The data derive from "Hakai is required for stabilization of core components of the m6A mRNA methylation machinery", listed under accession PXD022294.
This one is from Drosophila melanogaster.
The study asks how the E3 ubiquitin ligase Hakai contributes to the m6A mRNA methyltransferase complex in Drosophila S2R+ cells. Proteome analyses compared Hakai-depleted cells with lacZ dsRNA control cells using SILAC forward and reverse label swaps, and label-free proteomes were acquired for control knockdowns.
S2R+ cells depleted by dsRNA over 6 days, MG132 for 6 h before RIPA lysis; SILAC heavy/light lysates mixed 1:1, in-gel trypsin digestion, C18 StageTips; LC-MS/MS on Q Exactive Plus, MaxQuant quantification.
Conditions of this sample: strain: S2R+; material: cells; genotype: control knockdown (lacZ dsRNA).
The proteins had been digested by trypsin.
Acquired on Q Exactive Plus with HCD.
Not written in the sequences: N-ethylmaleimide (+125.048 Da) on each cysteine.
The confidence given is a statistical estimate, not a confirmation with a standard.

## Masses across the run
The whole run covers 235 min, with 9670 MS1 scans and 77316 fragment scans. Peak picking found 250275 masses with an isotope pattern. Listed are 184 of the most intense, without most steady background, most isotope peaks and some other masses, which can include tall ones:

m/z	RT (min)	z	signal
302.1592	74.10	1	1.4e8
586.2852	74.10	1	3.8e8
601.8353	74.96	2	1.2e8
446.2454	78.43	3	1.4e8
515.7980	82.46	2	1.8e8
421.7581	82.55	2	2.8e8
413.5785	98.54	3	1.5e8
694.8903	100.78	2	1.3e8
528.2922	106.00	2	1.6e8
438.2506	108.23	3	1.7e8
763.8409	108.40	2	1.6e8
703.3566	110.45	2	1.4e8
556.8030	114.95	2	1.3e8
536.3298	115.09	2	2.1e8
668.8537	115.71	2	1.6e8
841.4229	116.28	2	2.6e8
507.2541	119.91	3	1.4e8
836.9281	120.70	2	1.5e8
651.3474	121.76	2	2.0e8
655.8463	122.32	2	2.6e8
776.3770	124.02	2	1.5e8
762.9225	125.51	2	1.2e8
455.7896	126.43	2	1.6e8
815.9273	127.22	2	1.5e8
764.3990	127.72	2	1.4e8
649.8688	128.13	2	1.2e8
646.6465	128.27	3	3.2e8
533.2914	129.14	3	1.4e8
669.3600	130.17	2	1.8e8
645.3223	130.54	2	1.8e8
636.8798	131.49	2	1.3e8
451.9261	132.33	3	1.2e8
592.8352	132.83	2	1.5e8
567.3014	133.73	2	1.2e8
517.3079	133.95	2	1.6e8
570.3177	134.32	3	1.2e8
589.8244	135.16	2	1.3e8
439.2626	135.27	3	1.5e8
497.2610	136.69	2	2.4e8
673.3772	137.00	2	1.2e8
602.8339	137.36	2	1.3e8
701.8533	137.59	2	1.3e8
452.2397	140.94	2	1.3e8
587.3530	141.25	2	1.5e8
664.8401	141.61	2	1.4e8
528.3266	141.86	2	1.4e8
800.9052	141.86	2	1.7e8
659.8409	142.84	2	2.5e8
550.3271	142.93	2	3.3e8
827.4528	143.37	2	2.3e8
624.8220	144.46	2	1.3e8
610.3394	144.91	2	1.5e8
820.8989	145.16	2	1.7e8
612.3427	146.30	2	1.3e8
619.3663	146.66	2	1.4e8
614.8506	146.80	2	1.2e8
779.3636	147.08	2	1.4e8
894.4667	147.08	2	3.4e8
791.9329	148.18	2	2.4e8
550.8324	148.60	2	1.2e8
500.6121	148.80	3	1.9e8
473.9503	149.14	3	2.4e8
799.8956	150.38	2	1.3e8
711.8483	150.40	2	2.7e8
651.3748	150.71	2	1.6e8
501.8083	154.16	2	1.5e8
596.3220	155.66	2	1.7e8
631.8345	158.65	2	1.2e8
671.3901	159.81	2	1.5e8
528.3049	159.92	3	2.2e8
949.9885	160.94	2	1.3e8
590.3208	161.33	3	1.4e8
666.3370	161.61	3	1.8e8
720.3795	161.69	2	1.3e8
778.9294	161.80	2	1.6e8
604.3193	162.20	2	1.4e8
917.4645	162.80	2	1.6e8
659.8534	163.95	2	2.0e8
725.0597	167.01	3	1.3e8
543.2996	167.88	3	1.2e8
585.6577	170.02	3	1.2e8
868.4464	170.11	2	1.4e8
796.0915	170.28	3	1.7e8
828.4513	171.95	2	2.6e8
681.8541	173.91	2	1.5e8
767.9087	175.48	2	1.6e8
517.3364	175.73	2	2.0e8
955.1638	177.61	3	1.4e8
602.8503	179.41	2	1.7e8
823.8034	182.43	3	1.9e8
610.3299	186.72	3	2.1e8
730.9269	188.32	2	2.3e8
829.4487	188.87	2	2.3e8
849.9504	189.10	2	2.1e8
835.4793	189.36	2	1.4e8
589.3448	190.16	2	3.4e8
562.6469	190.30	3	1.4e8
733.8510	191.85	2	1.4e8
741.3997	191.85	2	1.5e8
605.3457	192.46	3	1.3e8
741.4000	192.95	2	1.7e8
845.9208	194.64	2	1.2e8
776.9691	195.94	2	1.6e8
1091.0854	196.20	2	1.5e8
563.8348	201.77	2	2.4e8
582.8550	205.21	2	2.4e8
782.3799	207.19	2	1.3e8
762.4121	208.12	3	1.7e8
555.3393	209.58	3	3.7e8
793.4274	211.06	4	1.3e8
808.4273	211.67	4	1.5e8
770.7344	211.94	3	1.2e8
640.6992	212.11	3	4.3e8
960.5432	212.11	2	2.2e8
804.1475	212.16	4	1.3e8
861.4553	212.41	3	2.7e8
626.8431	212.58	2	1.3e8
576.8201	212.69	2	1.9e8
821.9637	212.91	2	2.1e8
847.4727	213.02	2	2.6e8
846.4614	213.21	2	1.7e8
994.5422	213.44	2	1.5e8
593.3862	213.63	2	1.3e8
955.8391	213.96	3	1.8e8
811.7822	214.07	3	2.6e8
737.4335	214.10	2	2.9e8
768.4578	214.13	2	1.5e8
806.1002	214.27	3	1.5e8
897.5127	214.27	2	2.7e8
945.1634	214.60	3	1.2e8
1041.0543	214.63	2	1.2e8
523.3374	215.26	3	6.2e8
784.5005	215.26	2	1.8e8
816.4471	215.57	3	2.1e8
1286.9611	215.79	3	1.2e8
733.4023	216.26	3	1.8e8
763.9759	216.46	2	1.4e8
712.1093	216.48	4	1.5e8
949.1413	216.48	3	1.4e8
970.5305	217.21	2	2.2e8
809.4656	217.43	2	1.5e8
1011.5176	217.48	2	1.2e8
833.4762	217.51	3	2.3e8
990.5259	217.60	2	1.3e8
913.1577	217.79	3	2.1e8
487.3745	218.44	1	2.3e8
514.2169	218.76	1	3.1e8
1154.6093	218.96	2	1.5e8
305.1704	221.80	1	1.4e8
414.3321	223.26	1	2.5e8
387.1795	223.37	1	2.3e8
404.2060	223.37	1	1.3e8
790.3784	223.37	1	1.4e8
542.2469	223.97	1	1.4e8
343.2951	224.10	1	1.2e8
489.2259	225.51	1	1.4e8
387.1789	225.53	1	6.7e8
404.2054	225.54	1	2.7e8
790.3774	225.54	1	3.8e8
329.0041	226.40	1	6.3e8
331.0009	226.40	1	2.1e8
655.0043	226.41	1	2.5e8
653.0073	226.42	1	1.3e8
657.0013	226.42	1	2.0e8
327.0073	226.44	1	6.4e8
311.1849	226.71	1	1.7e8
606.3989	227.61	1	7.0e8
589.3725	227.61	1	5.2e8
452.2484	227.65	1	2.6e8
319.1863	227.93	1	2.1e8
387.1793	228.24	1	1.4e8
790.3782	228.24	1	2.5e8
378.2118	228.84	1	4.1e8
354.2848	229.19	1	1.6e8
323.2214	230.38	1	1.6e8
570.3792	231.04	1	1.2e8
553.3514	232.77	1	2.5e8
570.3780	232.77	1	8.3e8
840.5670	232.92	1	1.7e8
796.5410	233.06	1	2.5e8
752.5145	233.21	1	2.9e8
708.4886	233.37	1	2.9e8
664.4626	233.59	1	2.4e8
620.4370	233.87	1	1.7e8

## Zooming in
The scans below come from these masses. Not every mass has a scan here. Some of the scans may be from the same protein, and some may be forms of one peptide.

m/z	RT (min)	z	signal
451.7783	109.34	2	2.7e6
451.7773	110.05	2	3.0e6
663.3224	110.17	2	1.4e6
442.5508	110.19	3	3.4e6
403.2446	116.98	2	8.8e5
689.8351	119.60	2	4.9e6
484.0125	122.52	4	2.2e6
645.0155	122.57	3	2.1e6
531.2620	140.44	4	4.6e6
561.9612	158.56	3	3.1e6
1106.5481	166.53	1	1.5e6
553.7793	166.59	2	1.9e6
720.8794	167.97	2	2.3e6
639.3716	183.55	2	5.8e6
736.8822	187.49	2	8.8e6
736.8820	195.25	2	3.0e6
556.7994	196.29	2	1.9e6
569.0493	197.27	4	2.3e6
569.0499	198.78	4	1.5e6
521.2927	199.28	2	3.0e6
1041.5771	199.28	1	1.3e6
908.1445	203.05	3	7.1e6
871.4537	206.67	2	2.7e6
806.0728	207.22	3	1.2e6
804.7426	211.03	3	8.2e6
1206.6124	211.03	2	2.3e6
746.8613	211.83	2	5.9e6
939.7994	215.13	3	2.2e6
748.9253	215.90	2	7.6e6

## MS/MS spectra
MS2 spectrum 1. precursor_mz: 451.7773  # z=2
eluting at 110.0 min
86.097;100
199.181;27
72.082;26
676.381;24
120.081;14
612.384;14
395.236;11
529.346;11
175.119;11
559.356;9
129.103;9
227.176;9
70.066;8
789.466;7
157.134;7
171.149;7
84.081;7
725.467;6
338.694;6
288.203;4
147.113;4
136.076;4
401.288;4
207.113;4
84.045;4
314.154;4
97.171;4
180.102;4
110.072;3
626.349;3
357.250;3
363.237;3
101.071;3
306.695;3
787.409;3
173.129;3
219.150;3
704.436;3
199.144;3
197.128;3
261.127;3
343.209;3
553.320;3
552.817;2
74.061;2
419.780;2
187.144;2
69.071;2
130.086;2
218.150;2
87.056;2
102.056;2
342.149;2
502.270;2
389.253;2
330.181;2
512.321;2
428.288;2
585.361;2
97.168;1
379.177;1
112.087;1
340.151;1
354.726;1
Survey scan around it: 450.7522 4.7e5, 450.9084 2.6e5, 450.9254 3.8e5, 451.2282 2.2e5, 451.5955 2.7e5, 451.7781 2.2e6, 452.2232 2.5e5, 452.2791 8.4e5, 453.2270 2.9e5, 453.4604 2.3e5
Matches:
1. ILM[Oxidation]QLLR 0.50
2. LIM[Oxidation]QLLR 0.50
Peak annotations under the best match: 84.045 imm(Q-NH3), 86.097 imm(L/I), 101.071 imm(Q), 112.087 imm(R-NH3), 175.119 y_1, 199.181 a_2, 227.176 b_2, 261.127 internal LM[Oxidation], 288.203 y_2, 306.695 y_5-CH4SO++, 330.181 y_5-NH3++, 338.694 y_5++, 363.237 y_6-CH4SO++, 395.236 y_6++, 401.288 y_3, 419.780 prec-CH4SO++, 502.270 b_4, 512.321 y_4-NH3, 529.346 y_4, 612.384 y_5-CH4SO, 676.381 y_5, 725.467 y_6-CH4SO, 789.466 y_6

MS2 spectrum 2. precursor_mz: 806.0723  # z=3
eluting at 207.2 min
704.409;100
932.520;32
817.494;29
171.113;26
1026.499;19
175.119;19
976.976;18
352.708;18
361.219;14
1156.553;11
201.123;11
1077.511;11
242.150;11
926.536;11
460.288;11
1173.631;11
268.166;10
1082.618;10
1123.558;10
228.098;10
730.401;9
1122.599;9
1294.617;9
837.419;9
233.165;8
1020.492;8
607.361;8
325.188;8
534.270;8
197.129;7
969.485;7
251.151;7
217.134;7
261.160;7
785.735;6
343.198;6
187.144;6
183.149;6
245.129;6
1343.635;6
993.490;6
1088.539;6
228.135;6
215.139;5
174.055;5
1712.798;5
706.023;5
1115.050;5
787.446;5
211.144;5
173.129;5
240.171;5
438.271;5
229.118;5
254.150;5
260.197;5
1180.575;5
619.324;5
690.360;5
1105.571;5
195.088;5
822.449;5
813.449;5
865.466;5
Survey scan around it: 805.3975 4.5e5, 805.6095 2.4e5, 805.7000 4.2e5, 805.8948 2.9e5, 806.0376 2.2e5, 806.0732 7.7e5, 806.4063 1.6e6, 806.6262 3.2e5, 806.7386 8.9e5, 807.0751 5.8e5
Matches:
1. AVATIFHNDGPGNW[Trp->Kynurenin]DLPFVSVR 0.90
Peak annotations: 171.113 b_2, 175.119 y_1, 183.149 internal LP-CO, 187.144 internal TI-CO, 197.129 internal TI-H2O, 201.123 internal DL-CO, 211.144 internal LP, 215.139 internal TI, 217.134 internal PF-CO, 229.118 internal DL, 233.165 internal IF-CO, 242.150 b_3, 245.129 internal PF, 261.160 internal IF, 325.188 b_4-H2O, 343.198 b_4, 352.708 y_6++, 361.219 y_3, 438.271 b_5-H2O, 460.288 y_4, 607.361 y_5, 704.409 y_6, 817.494 y_7, 837.419 b_8-NH3, 932.520 y_8, 969.485 b_9, 1026.499 b_10, 1105.571 y_9-NH3, 1115.050 y_20-NH3++, 1122.599 y_9, 1123.558 b_11, 1180.575 b_12, 1294.617 b_13, 1712.798 b_16

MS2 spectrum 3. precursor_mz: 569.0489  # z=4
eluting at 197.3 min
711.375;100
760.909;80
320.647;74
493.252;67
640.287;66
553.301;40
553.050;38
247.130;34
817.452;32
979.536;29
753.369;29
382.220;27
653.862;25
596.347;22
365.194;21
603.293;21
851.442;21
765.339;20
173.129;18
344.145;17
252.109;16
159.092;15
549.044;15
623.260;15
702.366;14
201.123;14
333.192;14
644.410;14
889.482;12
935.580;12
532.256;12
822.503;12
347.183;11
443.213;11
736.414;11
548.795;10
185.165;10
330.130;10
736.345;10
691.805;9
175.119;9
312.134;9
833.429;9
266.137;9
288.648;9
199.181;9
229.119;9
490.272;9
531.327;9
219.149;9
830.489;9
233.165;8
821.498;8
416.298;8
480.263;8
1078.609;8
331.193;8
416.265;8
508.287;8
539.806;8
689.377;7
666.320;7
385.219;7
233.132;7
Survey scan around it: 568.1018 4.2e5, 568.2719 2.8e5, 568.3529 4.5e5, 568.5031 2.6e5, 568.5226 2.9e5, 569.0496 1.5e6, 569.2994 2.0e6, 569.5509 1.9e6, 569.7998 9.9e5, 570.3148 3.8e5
Matches:
1. HNLQM[Oxidation]LVDDLVKDKQFWK 0.99
Peak annotations: 159.092 imm(W), 201.123 internal DL-CO, 229.119 internal DL, 247.130 b_4++, 252.109 b_2, 312.134 b_5-NH3++, 320.647 b_5++, 330.130 internal VDD, 333.192 y_2, 344.145 internal DDL, 347.183 b_3-H2O, 365.194 b_3, 443.213 internal LVDD, 480.263 y_3, 490.272 y_7++, 493.252 b_4, 539.806 y_8++, 553.050 prec-CH4SO++++, 553.301 prec-CH4SO++++ M+1, 596.347 y_9++, 623.260 b_5-NH3, 640.287 b_5, 653.862 y_10++, 689.377 b_6-CH4SO, 702.366 y_11-H2O++, 711.375 y_11++, 736.345 b_6-NH3, 736.414 y_5, 753.369 b_6, 760.909 y_12++, 817.452 y_13++, 833.429 b_14++, 851.442 y_6, 979.536 y_7, 1078.609 y_8

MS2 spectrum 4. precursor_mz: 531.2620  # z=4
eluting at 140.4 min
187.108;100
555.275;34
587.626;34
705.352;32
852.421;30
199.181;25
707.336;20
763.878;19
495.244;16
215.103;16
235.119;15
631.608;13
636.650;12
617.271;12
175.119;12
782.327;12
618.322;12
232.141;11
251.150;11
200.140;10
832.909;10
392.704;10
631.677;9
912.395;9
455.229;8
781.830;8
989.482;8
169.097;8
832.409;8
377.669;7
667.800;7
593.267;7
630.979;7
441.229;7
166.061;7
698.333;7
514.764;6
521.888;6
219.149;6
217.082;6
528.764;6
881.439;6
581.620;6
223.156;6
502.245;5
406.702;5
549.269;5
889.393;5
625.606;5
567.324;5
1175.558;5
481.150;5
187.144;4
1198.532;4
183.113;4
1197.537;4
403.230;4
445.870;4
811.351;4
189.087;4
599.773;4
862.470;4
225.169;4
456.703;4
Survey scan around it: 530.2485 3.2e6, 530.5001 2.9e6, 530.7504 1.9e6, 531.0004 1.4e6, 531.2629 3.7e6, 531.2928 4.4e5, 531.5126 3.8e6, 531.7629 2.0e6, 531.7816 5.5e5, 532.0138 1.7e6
Matches:
1. DVFPHLHTWHFSSQVER 0.99
Peak annotations: 175.119 y_1, 187.108 a_2, 215.103 b_2, 223.156 internal HL-CO, 235.119 internal PH, 251.150 internal HL, 403.230 y_3, 495.244 y_8++, 502.245 b_12+++, 555.275 y_13+++, 587.626 y_14+++, 618.322 y_5, 636.650 y_15+++, 698.333 y_11-H2O++, 705.352 y_6, 707.336 y_11++, 763.878 y_12++, 832.409 y_13++, 832.909 y_13++ M+1, 852.421 y_7, 989.482 y_8, 1175.558 y_9
Likely also present: LIDTICHDAVTGHDVCR, charge 4, m/z 530.25; its peaks: 617.271 y_4, 811.351 y_6, 912.395 y_7, 1197.537 y_10

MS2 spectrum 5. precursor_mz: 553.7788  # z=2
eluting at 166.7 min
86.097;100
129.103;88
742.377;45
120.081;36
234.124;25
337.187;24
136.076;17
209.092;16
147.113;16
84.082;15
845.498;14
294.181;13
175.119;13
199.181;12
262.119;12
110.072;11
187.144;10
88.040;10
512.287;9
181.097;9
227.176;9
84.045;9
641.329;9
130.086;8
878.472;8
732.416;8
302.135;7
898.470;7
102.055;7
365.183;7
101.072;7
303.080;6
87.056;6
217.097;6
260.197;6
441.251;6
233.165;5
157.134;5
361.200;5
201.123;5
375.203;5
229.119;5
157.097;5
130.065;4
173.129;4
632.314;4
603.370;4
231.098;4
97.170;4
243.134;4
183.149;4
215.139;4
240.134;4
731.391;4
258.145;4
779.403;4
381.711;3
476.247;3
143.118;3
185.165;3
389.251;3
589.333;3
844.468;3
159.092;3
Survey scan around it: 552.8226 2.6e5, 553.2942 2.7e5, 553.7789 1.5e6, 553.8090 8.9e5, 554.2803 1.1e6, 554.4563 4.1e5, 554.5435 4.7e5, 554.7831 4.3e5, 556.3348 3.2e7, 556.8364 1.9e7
Matches:
1. [Gln->pyro-Glu]-QPGVTEAFFK 0.99
Peak annotations: 84.045 a_1, 84.082 imm(K-NH3), 101.072 imm(Q), 102.055 imm(E), 120.081 imm(F), 129.103 y_1-H2O, 130.086 y_1-NH3, 147.113 y_1, 181.097 a_2, 209.092 b_2, 240.134 internal GVT-H2O, 258.145 internal GVT, 294.181 y_2, 302.135 internal TEA, 337.187 a_4, 365.183 b_4, 441.251 y_3, 512.287 y_4, 641.329 y_5, 742.377 y_6, 898.470 y_8
Likely also present: NFLELTELK, charge 2, m/z 553.81; its peaks: 260.197 y_2, 262.119 b_2, 375.203 b_3, 603.370 y_5, 732.416 y_6, 845.498 y_7

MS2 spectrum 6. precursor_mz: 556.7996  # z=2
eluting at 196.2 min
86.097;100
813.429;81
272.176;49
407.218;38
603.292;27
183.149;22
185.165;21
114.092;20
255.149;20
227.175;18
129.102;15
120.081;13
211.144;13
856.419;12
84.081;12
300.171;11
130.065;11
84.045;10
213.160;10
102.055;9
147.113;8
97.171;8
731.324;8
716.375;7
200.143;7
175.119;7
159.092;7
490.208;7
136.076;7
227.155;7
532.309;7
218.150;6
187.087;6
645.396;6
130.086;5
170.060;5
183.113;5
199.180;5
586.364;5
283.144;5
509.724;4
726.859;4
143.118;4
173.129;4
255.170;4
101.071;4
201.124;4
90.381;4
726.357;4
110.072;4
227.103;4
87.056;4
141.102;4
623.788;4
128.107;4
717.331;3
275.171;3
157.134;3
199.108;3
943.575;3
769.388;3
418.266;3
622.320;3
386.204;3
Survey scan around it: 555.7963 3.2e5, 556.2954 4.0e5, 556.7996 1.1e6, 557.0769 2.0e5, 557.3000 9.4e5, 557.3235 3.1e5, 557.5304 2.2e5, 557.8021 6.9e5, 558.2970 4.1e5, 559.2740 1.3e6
Matches:
1. WLPILSCR 0.99
Peak annotations: 86.097 imm(L/I), 159.092 imm(W), 173.129 internal LS-CO, 175.119 y_1, 183.113 internal LS-H2O, 183.149 internal LP-CO, 199.180 internal IL-CO, 201.124 internal LS, 211.144 internal LP, 227.175 internal IL, 272.176 a_2, 300.171 b_2, 407.218 y_6++, 490.208 y_3, 603.292 y_4, 716.375 y_5, 813.429 y_6

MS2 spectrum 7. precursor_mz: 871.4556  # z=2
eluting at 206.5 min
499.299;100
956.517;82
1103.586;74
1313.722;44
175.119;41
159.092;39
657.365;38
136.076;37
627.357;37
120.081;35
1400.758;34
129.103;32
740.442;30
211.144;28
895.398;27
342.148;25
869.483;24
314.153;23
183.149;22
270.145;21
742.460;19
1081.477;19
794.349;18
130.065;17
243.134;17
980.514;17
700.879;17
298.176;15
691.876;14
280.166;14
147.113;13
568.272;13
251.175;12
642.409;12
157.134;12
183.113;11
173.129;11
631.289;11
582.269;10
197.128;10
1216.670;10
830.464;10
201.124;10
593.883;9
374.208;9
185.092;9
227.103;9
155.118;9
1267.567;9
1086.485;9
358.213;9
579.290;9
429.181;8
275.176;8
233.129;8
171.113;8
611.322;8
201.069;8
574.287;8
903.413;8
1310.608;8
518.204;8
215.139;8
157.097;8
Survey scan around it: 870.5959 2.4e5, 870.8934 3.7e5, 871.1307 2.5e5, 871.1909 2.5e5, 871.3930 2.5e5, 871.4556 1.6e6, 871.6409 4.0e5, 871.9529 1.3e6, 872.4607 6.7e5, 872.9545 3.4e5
Matches:
1. LCSPLFSELQPNLR 0.90
Peak annotations: 120.081 imm(F), 157.097 internal SP-CO, 175.119 y_1, 183.149 internal PL-CO, 185.092 internal SP, 211.144 internal PL, 215.139 internal EL-CO, 243.134 internal EL, 280.166 internal SPL-H2O, 298.176 internal SPL, 314.153 a_2, 342.148 b_2, 358.213 internal PLF, 429.181 b_3, 499.299 y_4, 574.287 internal PLFSE, 627.357 y_5, 657.365 y_11++, 691.876 y_12-H2O++, 700.879 y_12++, 740.442 y_6, 869.483 y_7, 956.517 y_8, 1103.586 y_9, 1216.670 y_10, 1313.722 y_11, 1400.758 y_12

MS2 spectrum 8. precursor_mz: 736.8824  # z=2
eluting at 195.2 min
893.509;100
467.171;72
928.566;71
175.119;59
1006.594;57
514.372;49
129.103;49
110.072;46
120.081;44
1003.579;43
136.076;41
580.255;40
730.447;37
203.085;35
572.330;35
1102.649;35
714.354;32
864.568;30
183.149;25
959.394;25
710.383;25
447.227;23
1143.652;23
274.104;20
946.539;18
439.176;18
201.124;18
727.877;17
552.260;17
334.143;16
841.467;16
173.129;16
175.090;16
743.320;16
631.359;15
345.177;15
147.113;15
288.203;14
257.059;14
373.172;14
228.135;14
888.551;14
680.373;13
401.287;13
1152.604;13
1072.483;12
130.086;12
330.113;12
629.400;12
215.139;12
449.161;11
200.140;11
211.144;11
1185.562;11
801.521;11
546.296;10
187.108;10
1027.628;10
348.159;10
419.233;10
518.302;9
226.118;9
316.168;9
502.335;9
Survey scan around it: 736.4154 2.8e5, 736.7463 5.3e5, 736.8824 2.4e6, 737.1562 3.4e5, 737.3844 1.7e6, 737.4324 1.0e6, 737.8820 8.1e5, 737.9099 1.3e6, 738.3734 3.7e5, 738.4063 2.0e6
Matches:
1. CTHLYTDLLIR 0.99
Peak annotations: 110.072 imm(H), 136.076 imm(Y), 175.119 y_1, 288.203 y_2, 330.113 b_2, 401.287 y_3, 439.176 a_3, 449.161 b_3-H2O, 467.171 b_3, 514.372 y_4, 552.260 a_4, 572.330 y_9++, 580.255 b_4, 629.400 y_5, 727.877 prec-H2O++, 730.447 y_6, 743.320 b_5, 893.509 y_7, 959.394 b_7, 1006.594 y_8, 1072.483 b_8, 1143.652 y_9, 1185.562 b_9
Likely also present: VSM[Oxidation]IVPIVM[Oxidation]LAIR, charge 2, m/z 737.43; its peaks: 187.108 b_2, 334.143 b_3, 447.227 b_4, 546.296 b_5, 928.566 y_8, 1027.628 y_9

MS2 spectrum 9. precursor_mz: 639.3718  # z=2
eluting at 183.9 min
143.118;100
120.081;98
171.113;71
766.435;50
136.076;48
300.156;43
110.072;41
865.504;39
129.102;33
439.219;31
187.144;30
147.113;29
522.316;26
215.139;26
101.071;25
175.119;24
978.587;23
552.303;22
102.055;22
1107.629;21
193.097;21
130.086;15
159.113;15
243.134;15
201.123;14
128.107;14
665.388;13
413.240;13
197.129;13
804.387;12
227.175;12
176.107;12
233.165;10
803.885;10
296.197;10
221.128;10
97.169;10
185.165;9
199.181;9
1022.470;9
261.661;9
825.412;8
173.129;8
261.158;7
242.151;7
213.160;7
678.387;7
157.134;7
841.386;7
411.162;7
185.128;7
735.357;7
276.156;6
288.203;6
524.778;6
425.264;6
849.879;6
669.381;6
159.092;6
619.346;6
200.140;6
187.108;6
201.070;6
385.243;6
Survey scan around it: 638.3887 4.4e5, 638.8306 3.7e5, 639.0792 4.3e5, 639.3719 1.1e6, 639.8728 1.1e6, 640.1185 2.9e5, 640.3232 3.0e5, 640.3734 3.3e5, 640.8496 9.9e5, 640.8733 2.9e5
Matches:
1. GIELVTIIYEK 0.99
Peak annotations: 102.055 imm(E), 129.102 y_1-H2O, 130.086 y_1-NH3, 136.076 imm(Y), 143.118 a_2, 147.113 y_1, 171.113 b_2, 173.129 internal VT-CO, 185.165 internal LV-CO, 187.144 internal TI-CO, 197.129 internal TI-H2O, 199.181 internal II-CO, 201.123 internal VT, 213.160 internal LV, 215.139 internal TI, 227.175 internal II, 243.134 internal IE, 276.156 y_2, 300.156 b_3, 385.243 a_4, 413.240 b_4, 439.219 y_3, 552.303 y_4, 665.388 y_5, 766.435 y_6, 865.504 y_7, 978.587 y_8, 1107.629 y_9

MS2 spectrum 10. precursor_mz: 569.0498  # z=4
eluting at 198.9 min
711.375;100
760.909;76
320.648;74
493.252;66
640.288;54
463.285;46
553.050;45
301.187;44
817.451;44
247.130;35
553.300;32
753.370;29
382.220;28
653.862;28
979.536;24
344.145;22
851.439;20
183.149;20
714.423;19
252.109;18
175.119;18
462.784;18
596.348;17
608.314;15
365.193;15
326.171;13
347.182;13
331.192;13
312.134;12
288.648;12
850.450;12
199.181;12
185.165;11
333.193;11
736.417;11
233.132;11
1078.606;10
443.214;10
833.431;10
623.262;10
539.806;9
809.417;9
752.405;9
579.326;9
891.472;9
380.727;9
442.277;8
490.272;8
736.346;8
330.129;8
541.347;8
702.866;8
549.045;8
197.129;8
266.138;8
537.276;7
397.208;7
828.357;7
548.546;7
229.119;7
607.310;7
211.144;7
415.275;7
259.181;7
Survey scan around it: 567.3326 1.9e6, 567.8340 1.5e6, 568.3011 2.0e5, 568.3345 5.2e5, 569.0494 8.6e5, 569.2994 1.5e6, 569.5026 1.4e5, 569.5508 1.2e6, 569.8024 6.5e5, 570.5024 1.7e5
The same precursor as scan 3, but 2 min later. Recurring here: scan 3's y_7++, y_8, y_8++, y_9++, y_10++, y_11++, y_12++ and y_13++.
Matches:
1. HNLQM[Oxidation]LVDDLVKDKQFWK 0.99
Peak annotations: 229.119 internal DL, 247.130 b_4++, 252.109 b_2, 312.134 b_5-NH3++, 320.648 b_5++, 330.129 internal VDD, 333.193 y_2, 344.145 internal DDL, 347.182 b_3-H2O, 365.193 b_3, 443.214 internal LVDD, 490.272 y_7++, 493.252 b_4, 539.806 y_8++, 553.050 prec-CH4SO++++, 553.300 prec-CH4SO++++ M+1, 596.348 y_9++, 608.314 y_4, 623.262 b_5-NH3, 640.288 b_5, 653.862 y_10++, 702.866 b_12-H2O++, 711.375 y_11++, 736.346 b_6-NH3, 736.417 y_5, 753.370 b_6, 760.909 y_12++, 817.451 y_13++, 833.431 b_14++, 851.439 y_6, 979.536 y_7, 1078.606 y_8

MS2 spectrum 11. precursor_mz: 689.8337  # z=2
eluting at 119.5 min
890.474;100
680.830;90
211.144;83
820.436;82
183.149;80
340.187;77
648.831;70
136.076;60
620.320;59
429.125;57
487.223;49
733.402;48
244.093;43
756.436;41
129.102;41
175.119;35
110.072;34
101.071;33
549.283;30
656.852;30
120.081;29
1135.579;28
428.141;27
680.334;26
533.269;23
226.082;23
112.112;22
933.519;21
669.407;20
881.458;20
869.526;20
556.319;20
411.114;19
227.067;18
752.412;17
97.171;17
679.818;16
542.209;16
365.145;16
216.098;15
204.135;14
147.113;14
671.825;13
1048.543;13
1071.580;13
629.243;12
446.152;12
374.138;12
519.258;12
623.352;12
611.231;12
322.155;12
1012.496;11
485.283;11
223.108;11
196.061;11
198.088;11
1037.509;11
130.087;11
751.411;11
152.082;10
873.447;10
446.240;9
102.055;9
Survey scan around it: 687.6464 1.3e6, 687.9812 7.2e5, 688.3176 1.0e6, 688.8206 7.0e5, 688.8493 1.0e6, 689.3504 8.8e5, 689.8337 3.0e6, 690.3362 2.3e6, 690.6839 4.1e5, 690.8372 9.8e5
Matches:
1. QDSDLSLANLM[Oxidation]R 0.99
Peak annotations: 101.071 a_1, 175.119 y_1, 216.098 a_2, 226.082 b_2-H2O, 227.067 b_2-NH3, 244.093 b_2, 322.155 y_2, 428.141 b_4-H2O, 429.125 b_4-NH3, 446.152 b_4, 485.283 y_4-CH4SO, 542.209 b_5-NH3, 549.283 y_4, 556.319 y_5-CH4SO, 620.320 y_5, 629.243 b_6-NH3, 669.407 y_6-CH4SO, 680.830 prec-H2O++, 733.402 y_6, 756.436 y_7-CH4SO, 820.436 y_7, 869.526 y_8-CH4SO, 933.519 y_8, 1048.543 y_9, 1071.580 y_10-CH4SO, 1135.579 y_10

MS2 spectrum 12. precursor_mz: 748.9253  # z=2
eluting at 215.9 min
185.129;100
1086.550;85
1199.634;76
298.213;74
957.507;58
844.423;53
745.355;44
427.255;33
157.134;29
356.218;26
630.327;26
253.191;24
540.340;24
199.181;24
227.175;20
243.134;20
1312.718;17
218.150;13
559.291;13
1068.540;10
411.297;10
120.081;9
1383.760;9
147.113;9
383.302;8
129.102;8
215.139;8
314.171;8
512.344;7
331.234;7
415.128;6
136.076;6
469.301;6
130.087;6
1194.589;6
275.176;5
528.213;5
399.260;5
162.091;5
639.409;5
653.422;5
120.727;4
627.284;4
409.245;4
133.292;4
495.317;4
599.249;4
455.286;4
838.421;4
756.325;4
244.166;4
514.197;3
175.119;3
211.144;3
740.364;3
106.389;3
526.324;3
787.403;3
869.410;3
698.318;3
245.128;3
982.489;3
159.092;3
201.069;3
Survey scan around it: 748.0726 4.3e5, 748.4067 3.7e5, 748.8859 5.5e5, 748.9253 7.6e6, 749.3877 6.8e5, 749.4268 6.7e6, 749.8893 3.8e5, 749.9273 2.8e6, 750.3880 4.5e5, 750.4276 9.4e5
Matches:
1. IAILELVDACIAK 0.99
Peak annotations: 129.102 y_1-H2O, 130.087 y_1-NH3, 147.113 y_1, 157.134 a_2, 185.129 b_2, 199.181 internal IL-CO, 215.139 internal LE-CO, 218.150 y_2, 227.175 internal IL, 243.134 internal LE, 298.213 b_3, 331.234 y_3, 356.218 internal ILE, 383.302 a_4, 411.297 b_4, 415.128 internal DAC, 427.255 internal AILE, 455.286 internal LELV, 469.301 internal ILEL, 512.344 a_5, 514.197 internal VDAC, 528.213 internal DACI, 540.340 b_5, 559.291 y_4, 630.327 y_5, 653.422 b_6, 745.355 y_6, 844.423 y_7, 957.507 y_8, 1068.540 y_9-H2O, 1086.550 y_9, 1199.634 y_10, 1312.718 y_11, 1383.760 y_12

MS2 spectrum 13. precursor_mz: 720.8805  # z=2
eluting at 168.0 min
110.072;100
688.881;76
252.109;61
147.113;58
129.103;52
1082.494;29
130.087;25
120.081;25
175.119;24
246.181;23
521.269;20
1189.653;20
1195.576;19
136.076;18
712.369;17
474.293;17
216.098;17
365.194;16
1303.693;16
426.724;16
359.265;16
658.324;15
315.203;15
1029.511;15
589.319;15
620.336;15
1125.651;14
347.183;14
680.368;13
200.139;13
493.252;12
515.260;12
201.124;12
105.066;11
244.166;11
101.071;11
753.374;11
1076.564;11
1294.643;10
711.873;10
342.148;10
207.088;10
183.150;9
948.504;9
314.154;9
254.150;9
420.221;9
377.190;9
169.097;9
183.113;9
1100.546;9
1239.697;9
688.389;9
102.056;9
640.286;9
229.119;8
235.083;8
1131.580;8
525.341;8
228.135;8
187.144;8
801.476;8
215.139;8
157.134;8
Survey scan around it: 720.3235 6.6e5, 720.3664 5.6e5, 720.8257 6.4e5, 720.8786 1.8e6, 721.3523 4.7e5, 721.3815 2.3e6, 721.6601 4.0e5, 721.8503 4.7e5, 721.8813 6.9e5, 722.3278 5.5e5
Relative to scan 3, the neutral mass is about 832.42 Da lighter. Shared peaks include that scan's b_2, b_3, b_4, b_5 and b_6. Moved by the same mass: that scan's y_7 to 147.113 (y_1 here), y_8 to 246.181 (y_2 here).
Matches:
1. HNLQM[Oxidation]LVDDLVK 0.99
Peak annotations: 101.071 imm(Q), 110.072 imm(H), 129.103 y_1-H2O, 130.087 y_1-NH3, 147.113 y_1, 200.139 internal NL-CO, 201.124 internal DL-CO, 228.135 internal NL, 229.119 internal DL, 235.083 b_2-NH3, 246.181 y_2, 252.109 b_2, 347.183 b_3-H2O, 359.265 y_3, 365.194 b_3, 377.190 b_6++, 426.724 b_7++, 474.293 y_4, 493.252 b_4, 589.319 y_5, 640.286 b_5, 688.389 y_6, 688.881 prec-CH4SO++, 711.873 prec-H2O++, 712.369 prec-NH3++, 753.374 b_6, 801.476 y_7, 948.504 y_8, 1076.564 y_9, 1082.494 b_9, 1125.651 y_10-CH4SO, 1131.580 b_10-CH4SO, 1189.653 y_10, 1195.576 b_10, 1239.697 y_11-CH4SO, 1294.643 b_11, 1303.693 y_11

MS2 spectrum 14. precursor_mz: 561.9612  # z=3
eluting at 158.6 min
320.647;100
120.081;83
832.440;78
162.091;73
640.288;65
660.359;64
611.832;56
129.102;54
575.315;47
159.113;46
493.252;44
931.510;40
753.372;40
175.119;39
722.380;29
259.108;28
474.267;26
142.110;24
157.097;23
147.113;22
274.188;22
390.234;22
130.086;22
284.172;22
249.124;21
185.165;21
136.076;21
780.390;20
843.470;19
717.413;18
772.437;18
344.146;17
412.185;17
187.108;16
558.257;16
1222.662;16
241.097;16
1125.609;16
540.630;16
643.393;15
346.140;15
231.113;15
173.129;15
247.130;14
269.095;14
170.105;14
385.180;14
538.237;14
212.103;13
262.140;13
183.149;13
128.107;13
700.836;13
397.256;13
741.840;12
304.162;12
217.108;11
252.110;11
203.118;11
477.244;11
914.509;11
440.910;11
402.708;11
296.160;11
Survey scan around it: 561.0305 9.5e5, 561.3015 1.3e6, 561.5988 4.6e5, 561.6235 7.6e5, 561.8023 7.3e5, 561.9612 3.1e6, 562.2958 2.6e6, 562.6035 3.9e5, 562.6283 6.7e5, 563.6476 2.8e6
Against scan 13, the neutral mass is about 243.12 Da heavier. Shared peaks include that scan's b_2, b_4, b_5, b_6 and y_1. Moved by the same mass: scan 13's y_4 to 717.413 (y_6 here), y_5 to 832.440 (y_7 here), y_6 to 931.510 (y_8 here).
Matches:
1. HNLQM[Oxidation]LVDDLVKDK 0.99
Peak annotations: 129.102 y_1-H2O, 130.086 y_1-NH3, 147.113 y_1, 187.108 y_3-NH3++, 247.130 b_4++, 252.110 b_2, 262.140 y_2, 320.647 b_5++, 344.146 internal DDL, 390.234 y_3, 493.252 b_4, 540.630 prec-CH4SO+++, 640.288 b_5, 717.413 y_6, 753.372 b_6, 832.440 y_7, 931.510 y_8

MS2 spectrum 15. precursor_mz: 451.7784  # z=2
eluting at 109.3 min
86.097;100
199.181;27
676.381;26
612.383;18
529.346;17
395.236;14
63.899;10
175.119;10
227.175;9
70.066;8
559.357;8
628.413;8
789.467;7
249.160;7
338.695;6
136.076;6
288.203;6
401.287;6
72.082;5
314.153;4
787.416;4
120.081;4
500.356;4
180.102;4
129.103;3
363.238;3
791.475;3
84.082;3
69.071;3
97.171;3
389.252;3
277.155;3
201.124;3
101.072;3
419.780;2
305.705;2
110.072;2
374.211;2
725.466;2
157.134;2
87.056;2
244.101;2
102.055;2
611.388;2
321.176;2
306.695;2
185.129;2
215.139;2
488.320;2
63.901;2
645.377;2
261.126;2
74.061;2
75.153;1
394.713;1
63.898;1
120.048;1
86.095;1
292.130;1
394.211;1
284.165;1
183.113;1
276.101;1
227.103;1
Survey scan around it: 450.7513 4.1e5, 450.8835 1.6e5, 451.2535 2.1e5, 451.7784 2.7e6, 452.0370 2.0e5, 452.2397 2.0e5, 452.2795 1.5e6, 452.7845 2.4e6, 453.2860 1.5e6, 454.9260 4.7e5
Matches:
1. ILM[Oxidation]QLLR 0.50
2. LIM[Oxidation]QLLR 0.50
Peak annotations under the best match: 86.097 imm(L/I), 101.072 imm(Q), 175.119 y_1, 199.181 a_2, 227.175 b_2, 261.126 internal LM[Oxidation], 276.101 internal M[Oxidation]Q, 288.203 y_2, 306.695 y_5-CH4SO++, 338.695 y_5++, 363.238 y_6-CH4SO++, 374.211 b_3, 395.236 y_6++, 401.287 y_3, 419.780 prec-CH4SO++, 529.346 y_4, 612.383 y_5-CH4SO, 676.381 y_5, 725.466 y_6-CH4SO, 789.467 y_6

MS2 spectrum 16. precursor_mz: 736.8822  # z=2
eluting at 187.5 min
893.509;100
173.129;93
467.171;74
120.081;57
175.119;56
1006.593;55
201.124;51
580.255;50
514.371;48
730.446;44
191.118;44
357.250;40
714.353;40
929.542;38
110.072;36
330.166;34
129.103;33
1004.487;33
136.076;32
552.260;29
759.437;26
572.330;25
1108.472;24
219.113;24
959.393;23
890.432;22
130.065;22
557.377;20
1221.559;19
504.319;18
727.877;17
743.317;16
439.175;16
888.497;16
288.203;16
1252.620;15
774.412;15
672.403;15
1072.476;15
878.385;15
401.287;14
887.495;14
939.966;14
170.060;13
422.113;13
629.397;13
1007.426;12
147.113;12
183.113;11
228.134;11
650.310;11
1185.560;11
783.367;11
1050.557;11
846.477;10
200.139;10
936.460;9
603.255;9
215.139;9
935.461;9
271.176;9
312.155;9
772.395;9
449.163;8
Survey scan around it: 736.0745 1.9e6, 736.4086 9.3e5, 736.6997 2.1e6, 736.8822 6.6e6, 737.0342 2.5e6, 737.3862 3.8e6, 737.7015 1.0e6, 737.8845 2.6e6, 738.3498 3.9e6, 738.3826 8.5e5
The same precursor as scan 8, but 8 min earlier. The peaks in common include that scan's y_2, y_3, y_4, y_5, y_6, y_7, y_8 and y_9++.
Matches:
1. CTHLYTDLLIR 0.99
Peak annotations: 110.072 imm(H), 136.076 imm(Y), 175.119 y_1, 271.176 y_2-NH3, 288.203 y_2, 312.155 internal TDL-H2O, 330.166 internal TDL, 401.287 y_3, 439.175 a_3, 449.163 b_3-H2O, 467.171 b_3, 514.371 y_4, 552.260 a_4, 572.330 y_9++, 580.255 b_4, 629.397 y_5, 727.877 prec-H2O++, 730.446 y_6, 743.317 b_5, 893.509 y_7, 959.393 b_7, 1006.593 y_8, 1072.476 b_8, 1185.560 b_9

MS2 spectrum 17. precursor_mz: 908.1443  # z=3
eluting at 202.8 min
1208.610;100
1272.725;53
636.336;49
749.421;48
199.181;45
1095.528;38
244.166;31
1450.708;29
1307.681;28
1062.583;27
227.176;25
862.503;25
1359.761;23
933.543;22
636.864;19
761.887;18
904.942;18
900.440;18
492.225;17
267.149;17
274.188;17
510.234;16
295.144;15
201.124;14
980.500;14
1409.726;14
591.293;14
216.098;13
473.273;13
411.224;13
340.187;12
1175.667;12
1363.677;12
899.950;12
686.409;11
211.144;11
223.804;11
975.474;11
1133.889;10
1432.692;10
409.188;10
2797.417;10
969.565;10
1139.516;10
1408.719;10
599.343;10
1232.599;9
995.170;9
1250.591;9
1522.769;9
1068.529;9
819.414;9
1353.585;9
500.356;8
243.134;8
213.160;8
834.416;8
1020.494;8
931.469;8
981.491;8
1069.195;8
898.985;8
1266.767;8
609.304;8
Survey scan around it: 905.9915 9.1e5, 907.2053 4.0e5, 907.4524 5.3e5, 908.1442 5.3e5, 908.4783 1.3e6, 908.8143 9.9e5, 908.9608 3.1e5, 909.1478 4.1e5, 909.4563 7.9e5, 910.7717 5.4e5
Matches:
1. LKEEVYGNSETLSPLEALIYTQPK 0.98
Peak annotations: 244.166 y_2, 340.187 internal PLE, 411.224 internal PLEA, 473.273 y_4, 599.343 b_5, 636.336 y_5, 636.864 y_11++, 749.421 y_6, 862.503 y_7, 933.543 y_8, 1020.494 b_9, 1062.583 y_9, 1175.667 y_10, 1250.591 b_11, 1272.725 y_11, 1359.761 y_12, 1363.677 b_12, 1432.692 b_13-H2O, 1450.708 b_13
Likely also present: FFNTVLDDCHLIVR, charge 2, m/z 908.96; its peaks: 274.188 y_2, 295.144 b_2, 409.188 b_3, 500.356 y_4, 510.234 b_4, 609.304 b_5, 980.500 y_7, 1095.528 y_8, 1208.610 y_9, 1307.681 y_10, 1408.719 y_11, 1522.769 y_12

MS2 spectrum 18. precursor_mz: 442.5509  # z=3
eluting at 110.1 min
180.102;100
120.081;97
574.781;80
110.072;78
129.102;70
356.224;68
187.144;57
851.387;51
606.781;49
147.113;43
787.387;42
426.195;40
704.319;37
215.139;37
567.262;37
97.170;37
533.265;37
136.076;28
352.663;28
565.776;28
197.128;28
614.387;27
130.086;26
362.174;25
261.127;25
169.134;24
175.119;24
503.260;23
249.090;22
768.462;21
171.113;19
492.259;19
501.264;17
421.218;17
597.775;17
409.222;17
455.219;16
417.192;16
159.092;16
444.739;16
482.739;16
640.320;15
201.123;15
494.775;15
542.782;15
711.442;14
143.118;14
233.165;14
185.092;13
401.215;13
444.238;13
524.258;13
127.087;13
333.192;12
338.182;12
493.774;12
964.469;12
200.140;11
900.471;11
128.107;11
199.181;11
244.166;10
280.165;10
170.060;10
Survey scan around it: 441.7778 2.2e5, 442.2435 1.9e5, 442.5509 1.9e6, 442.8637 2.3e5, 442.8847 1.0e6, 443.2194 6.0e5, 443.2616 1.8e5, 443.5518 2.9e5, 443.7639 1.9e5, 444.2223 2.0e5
Matches:
1. IM[Oxidation]TIFHSM[Oxidation]WK 0.99
Peak annotations: 110.072 imm(H), 120.081 imm(F), 129.102 y_1-H2O, 130.086 y_1-NH3, 147.113 y_1, 159.092 imm(W), 197.128 b_2-CH4SO, 261.127 b_2, 333.192 y_2, 352.663 y_5++, 362.174 b_3, 417.192 y_6-H2O++, 421.218 prec-CH4SO+++, 426.195 y_6++, 482.739 y_7++, 501.264 y_8-CH4SO++, 503.260 y_4-CH4SO, 524.258 y_8-H2O++, 533.265 y_8++, 567.262 y_4, 574.781 y_9-CH4SO++, 597.775 y_9-H2O++, 606.781 y_9++, 640.320 y_5-CH4SO, 704.319 y_5, 787.387 y_6-CH4SO, 851.387 y_6, 900.471 y_7-CH4SO, 964.469 y_7

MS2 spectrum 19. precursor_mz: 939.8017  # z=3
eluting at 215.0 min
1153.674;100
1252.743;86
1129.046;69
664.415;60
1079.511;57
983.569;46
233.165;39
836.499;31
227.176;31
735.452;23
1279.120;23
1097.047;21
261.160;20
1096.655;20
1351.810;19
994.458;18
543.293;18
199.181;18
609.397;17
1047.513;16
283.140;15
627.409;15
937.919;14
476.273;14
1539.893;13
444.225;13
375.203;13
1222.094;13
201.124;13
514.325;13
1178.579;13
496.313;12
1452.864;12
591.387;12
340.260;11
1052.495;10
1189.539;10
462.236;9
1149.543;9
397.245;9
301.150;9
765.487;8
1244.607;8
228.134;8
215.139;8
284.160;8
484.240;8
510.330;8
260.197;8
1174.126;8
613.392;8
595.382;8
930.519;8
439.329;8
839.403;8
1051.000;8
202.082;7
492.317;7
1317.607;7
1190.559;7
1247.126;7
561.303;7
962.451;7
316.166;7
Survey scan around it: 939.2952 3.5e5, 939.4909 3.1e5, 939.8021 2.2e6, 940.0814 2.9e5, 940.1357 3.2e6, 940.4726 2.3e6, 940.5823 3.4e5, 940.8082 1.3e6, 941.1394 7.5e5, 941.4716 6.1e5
Matches:
1. FLNSVVGIICSELQHM[Oxidation]ENSVSLEK 0.98
Peak annotations: 233.165 a_2, 261.160 b_2, 283.140 internal NSV-H2O, 301.150 internal NSV, 375.203 b_3, 444.225 b_4-H2O, 462.236 b_4, 476.273 y_4, 543.293 b_5-H2O, 561.303 b_5, 937.919 y_15++, 994.458 y_16++, 1047.513 y_18-CH4SO++, 1051.000 y_17++, 1052.495 y_9, 1079.511 y_18++, 1097.047 y_19-CH4SO++, 1129.046 y_19++, 1178.579 y_20++, 1222.094 y_21++, 1247.126 y_22-CH4SO++, 1279.120 y_22++, 1317.607 y_11

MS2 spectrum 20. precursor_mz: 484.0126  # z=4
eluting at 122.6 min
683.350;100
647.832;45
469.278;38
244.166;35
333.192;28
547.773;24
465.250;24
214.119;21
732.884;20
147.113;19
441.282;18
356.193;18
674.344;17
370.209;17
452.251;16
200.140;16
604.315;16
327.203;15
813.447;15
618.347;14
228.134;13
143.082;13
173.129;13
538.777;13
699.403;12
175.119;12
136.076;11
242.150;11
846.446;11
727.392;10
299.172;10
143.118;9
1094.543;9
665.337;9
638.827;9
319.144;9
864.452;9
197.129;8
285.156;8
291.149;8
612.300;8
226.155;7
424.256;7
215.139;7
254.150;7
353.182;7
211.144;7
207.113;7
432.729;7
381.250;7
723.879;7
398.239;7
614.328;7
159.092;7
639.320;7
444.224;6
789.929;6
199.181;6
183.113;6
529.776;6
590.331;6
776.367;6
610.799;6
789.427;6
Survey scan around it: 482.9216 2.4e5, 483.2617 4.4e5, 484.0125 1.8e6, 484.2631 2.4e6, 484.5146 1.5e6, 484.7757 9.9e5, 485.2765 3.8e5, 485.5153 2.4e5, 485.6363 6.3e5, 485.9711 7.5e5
Matches:
1. AAVNLVASLTEHHKEWK 0.99
Peak annotations: 143.082 b_2, 147.113 y_1, 159.092 imm(W), 197.129 internal LT-H2O, 200.140 internal NL-CO, 214.119 internal VN, 215.139 internal LT, 228.134 internal NL, 242.150 b_3, 285.156 internal AVN, 327.203 internal VNL, 333.192 y_2, 356.193 b_4, 398.239 internal AVNL, 432.729 y_6++, 441.282 a_5, 444.224 y_3-H2O, 452.251 b_5-NH3, 469.278 b_5, 547.773 y_8++, 590.331 y_4, 604.315 y_9++, 638.827 y_10-H2O++, 639.320 y_10-NH3++, 647.832 y_10++, 674.344 y_11-H2O++, 683.350 y_11++, 723.879 y_12-H2O++, 727.392 y_5, 732.884 y_12++, 789.427 y_13++, 789.929 y_13++ M+1, 846.446 y_14++, 864.452 y_6, 1094.543 y_8

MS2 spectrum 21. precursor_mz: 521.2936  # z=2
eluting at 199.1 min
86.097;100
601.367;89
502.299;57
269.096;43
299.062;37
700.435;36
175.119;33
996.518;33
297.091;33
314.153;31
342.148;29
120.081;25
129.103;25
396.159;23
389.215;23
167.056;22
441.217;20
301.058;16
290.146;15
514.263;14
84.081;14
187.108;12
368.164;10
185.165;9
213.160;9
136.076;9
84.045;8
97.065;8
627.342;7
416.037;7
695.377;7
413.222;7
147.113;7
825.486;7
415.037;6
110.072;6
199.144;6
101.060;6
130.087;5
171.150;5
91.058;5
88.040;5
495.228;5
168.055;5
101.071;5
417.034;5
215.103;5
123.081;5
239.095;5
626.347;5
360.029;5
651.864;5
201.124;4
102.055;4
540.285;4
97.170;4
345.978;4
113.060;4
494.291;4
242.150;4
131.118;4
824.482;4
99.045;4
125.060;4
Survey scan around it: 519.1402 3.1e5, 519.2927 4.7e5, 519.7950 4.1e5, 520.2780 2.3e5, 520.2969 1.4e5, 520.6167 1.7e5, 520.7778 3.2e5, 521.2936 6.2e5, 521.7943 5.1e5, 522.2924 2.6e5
Matches:
1. CLVVLVDR 0.99
Peak annotations: 86.097 imm(L/I), 88.040 imm(D), 171.150 internal VV-CO, 175.119 y_1, 185.165 internal LV-CO, 187.108 internal VD-CO, 199.144 internal VV, 213.160 internal LV, 215.103 internal VD, 290.146 y_2, 314.153 a_2, 342.148 b_2, 389.215 y_3, 413.222 a_3, 441.217 b_3, 502.299 y_4, 540.285 b_4, 601.367 y_5, 700.435 y_6

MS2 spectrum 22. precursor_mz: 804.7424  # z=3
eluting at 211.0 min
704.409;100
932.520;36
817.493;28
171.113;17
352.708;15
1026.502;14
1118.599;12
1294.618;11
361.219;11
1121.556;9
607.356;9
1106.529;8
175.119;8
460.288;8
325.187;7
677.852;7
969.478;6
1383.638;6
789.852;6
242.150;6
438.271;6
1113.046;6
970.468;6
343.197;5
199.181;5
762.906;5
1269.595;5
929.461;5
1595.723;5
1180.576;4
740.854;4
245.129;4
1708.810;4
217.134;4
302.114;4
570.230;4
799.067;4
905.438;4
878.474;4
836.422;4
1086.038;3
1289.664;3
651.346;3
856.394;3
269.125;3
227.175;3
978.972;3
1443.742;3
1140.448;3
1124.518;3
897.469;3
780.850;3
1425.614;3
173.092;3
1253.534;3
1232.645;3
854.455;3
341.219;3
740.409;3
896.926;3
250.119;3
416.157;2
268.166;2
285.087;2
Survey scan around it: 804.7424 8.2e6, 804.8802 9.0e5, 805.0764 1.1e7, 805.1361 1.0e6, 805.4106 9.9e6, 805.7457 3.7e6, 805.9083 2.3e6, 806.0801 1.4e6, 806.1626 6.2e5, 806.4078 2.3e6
Relative to scan 2, this peptide measures about 3.99 Da lighter. Recurring here: that scan's y_1, y_3, y_4, y_5, y_6, y_6++, y_7 and y_8. Shifted by that mass: scan 2's b_16 to 1708.810, y_9 to 1118.599.
Matches:
1. AVATIFHNDGPGNWDLPFVSVR 0.99
Peak annotations: 171.113 b_2, 173.092 internal AT, 175.119 y_1, 217.134 internal PF-CO, 242.150 b_3, 245.129 internal PF, 269.125 internal PGN, 302.114 internal WD, 325.187 b_4-H2O, 343.197 b_4, 352.708 y_6++, 361.219 y_3, 416.157 internal NWD, 438.271 b_5-H2O, 460.288 y_4, 570.230 internal PGNWD, 607.356 y_5, 704.409 y_6, 740.409 b_7, 740.854 b_14++, 789.852 b_15-NH3++, 799.067 prec-NH3+++, 817.493 y_7, 854.455 b_8, 896.926 y_16-NH3++, 905.438 y_16++, 932.520 y_8, 969.478 b_9, 978.972 y_17++, 1026.502 b_10, 1086.038 y_19++, 1106.529 b_11-NH3, 1113.046 y_20-NH3++, 1118.599 y_9, 1121.556 y_20++, 1180.576 b_12, 1232.645 y_10, 1289.664 y_11, 1294.618 b_13, 1443.742 y_13, 1595.723 b_15, 1708.810 b_16

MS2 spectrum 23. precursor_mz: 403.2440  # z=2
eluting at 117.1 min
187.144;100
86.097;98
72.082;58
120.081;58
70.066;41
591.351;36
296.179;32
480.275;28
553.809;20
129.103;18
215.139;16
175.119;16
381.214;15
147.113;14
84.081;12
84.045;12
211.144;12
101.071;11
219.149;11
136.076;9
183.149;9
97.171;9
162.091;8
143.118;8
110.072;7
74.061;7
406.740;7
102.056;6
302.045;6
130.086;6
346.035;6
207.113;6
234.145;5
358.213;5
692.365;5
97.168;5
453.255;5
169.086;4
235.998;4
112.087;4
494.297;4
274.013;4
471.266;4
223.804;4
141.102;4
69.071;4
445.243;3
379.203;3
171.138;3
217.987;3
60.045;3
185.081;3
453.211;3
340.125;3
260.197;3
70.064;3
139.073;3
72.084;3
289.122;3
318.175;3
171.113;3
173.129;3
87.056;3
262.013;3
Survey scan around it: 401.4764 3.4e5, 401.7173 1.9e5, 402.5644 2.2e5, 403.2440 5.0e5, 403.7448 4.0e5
Matches:
1. TLPLFSK 0.95
Peak annotations: 60.045 imm(S), 70.066 imm(P), 74.061 a_1, 84.081 imm(K-NH3), 86.097 imm(L/I), 120.081 imm(F), 129.103 y_1-H2O, 130.086 y_1-NH3, 147.113 y_1, 183.149 internal LP-CO, 187.144 a_2, 211.144 internal LP, 215.139 b_2, 234.145 y_2, 296.179 y_5++, 358.213 internal PLF, 381.214 y_3, 445.243 internal PLFS, 494.297 y_4, 591.351 y_5

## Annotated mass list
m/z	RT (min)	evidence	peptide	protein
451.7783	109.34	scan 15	ILM[Oxidation]QLLR (I or L uncertain)	Nup188 (or a close relative)
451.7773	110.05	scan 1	ILM[Oxidation]QLLR (I or L uncertain)	Nup188 (or a close relative)
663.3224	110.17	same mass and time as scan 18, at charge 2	IM[Oxidation]TIFHSM[Oxidation]WK	Nup188
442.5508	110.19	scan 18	IM[Oxidation]TIFHSM[Oxidation]WK	Nup188
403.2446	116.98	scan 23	TLPLFSK	Nup188
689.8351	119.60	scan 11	QDSDLSLANLM[Oxidation]R	Nup188
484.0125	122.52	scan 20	AAVNLVASLTEHHKEWK	Nup188
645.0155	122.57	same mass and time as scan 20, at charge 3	AAVNLVASLTEHHKEWK	Nup188
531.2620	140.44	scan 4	DVFPHLHTWHFSSQVER	Nup188
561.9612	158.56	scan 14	HNLQM[Oxidation]LVDDLVKDK	Nup188
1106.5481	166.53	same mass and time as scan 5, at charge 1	[Gln->pyro-Glu]-QPGVTEAFFK	Nup188
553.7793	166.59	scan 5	[Gln->pyro-Glu]-QPGVTEAFFK	Nup188
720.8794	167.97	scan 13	HNLQM[Oxidation]LVDDLVK	Nup188
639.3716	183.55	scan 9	GIELVTIIYEK	Nup188
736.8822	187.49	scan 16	CTHLYTDLLIR	Nup188
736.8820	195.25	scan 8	CTHLYTDLLIR	Nup188
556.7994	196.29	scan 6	WLPILSCR	Nup188
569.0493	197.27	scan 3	HNLQM[Oxidation]LVDDLVKDKQFWK	Nup188
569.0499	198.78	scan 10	HNLQM[Oxidation]LVDDLVKDKQFWK	Nup188
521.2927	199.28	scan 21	CLVVLVDR	Nup188
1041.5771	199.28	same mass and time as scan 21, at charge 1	CLVVLVDR	Nup188
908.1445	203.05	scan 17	LKEEVYGNSETLSPLEALIYTQPK	Nup188
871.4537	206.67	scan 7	LCSPLFSELQPNLR	Nup188
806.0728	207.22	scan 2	AVATIFHNDGPGNW[Trp->Kynurenin]DLPFVSVR	Nup188
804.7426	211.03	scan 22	AVATIFHNDGPGNWDLPFVSVR	Nup188
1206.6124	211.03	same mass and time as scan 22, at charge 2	AVATIFHNDGPGNWDLPFVSVR	Nup188
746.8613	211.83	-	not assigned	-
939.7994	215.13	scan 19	FLNSVVGIICSELQHM[Oxidation]ENSVSLEK	Nup188
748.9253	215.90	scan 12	IAILELVDACIAK	Nup188

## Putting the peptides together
- Scans 1, 2, 3, 4, 5, 6, 7, 8, 9, 10, 11, 12, 13, 14, 15, 16, 17, 18, 19, 20, 21, 22 and 23: 19 peptides of Nucleoporin Nup188 (Nup188, A0A0B4K859). These scans cover residues 713-729, 817-847, 869-876, 919-941, 992-1019, 1021-1034, 1134-1141, 1212-1222, 1230-1253, 1281-1302, 1314-1320, 1392-1402 and 1443-1471 of its 1866 residues. 1 of the peptides could also come from a close relative.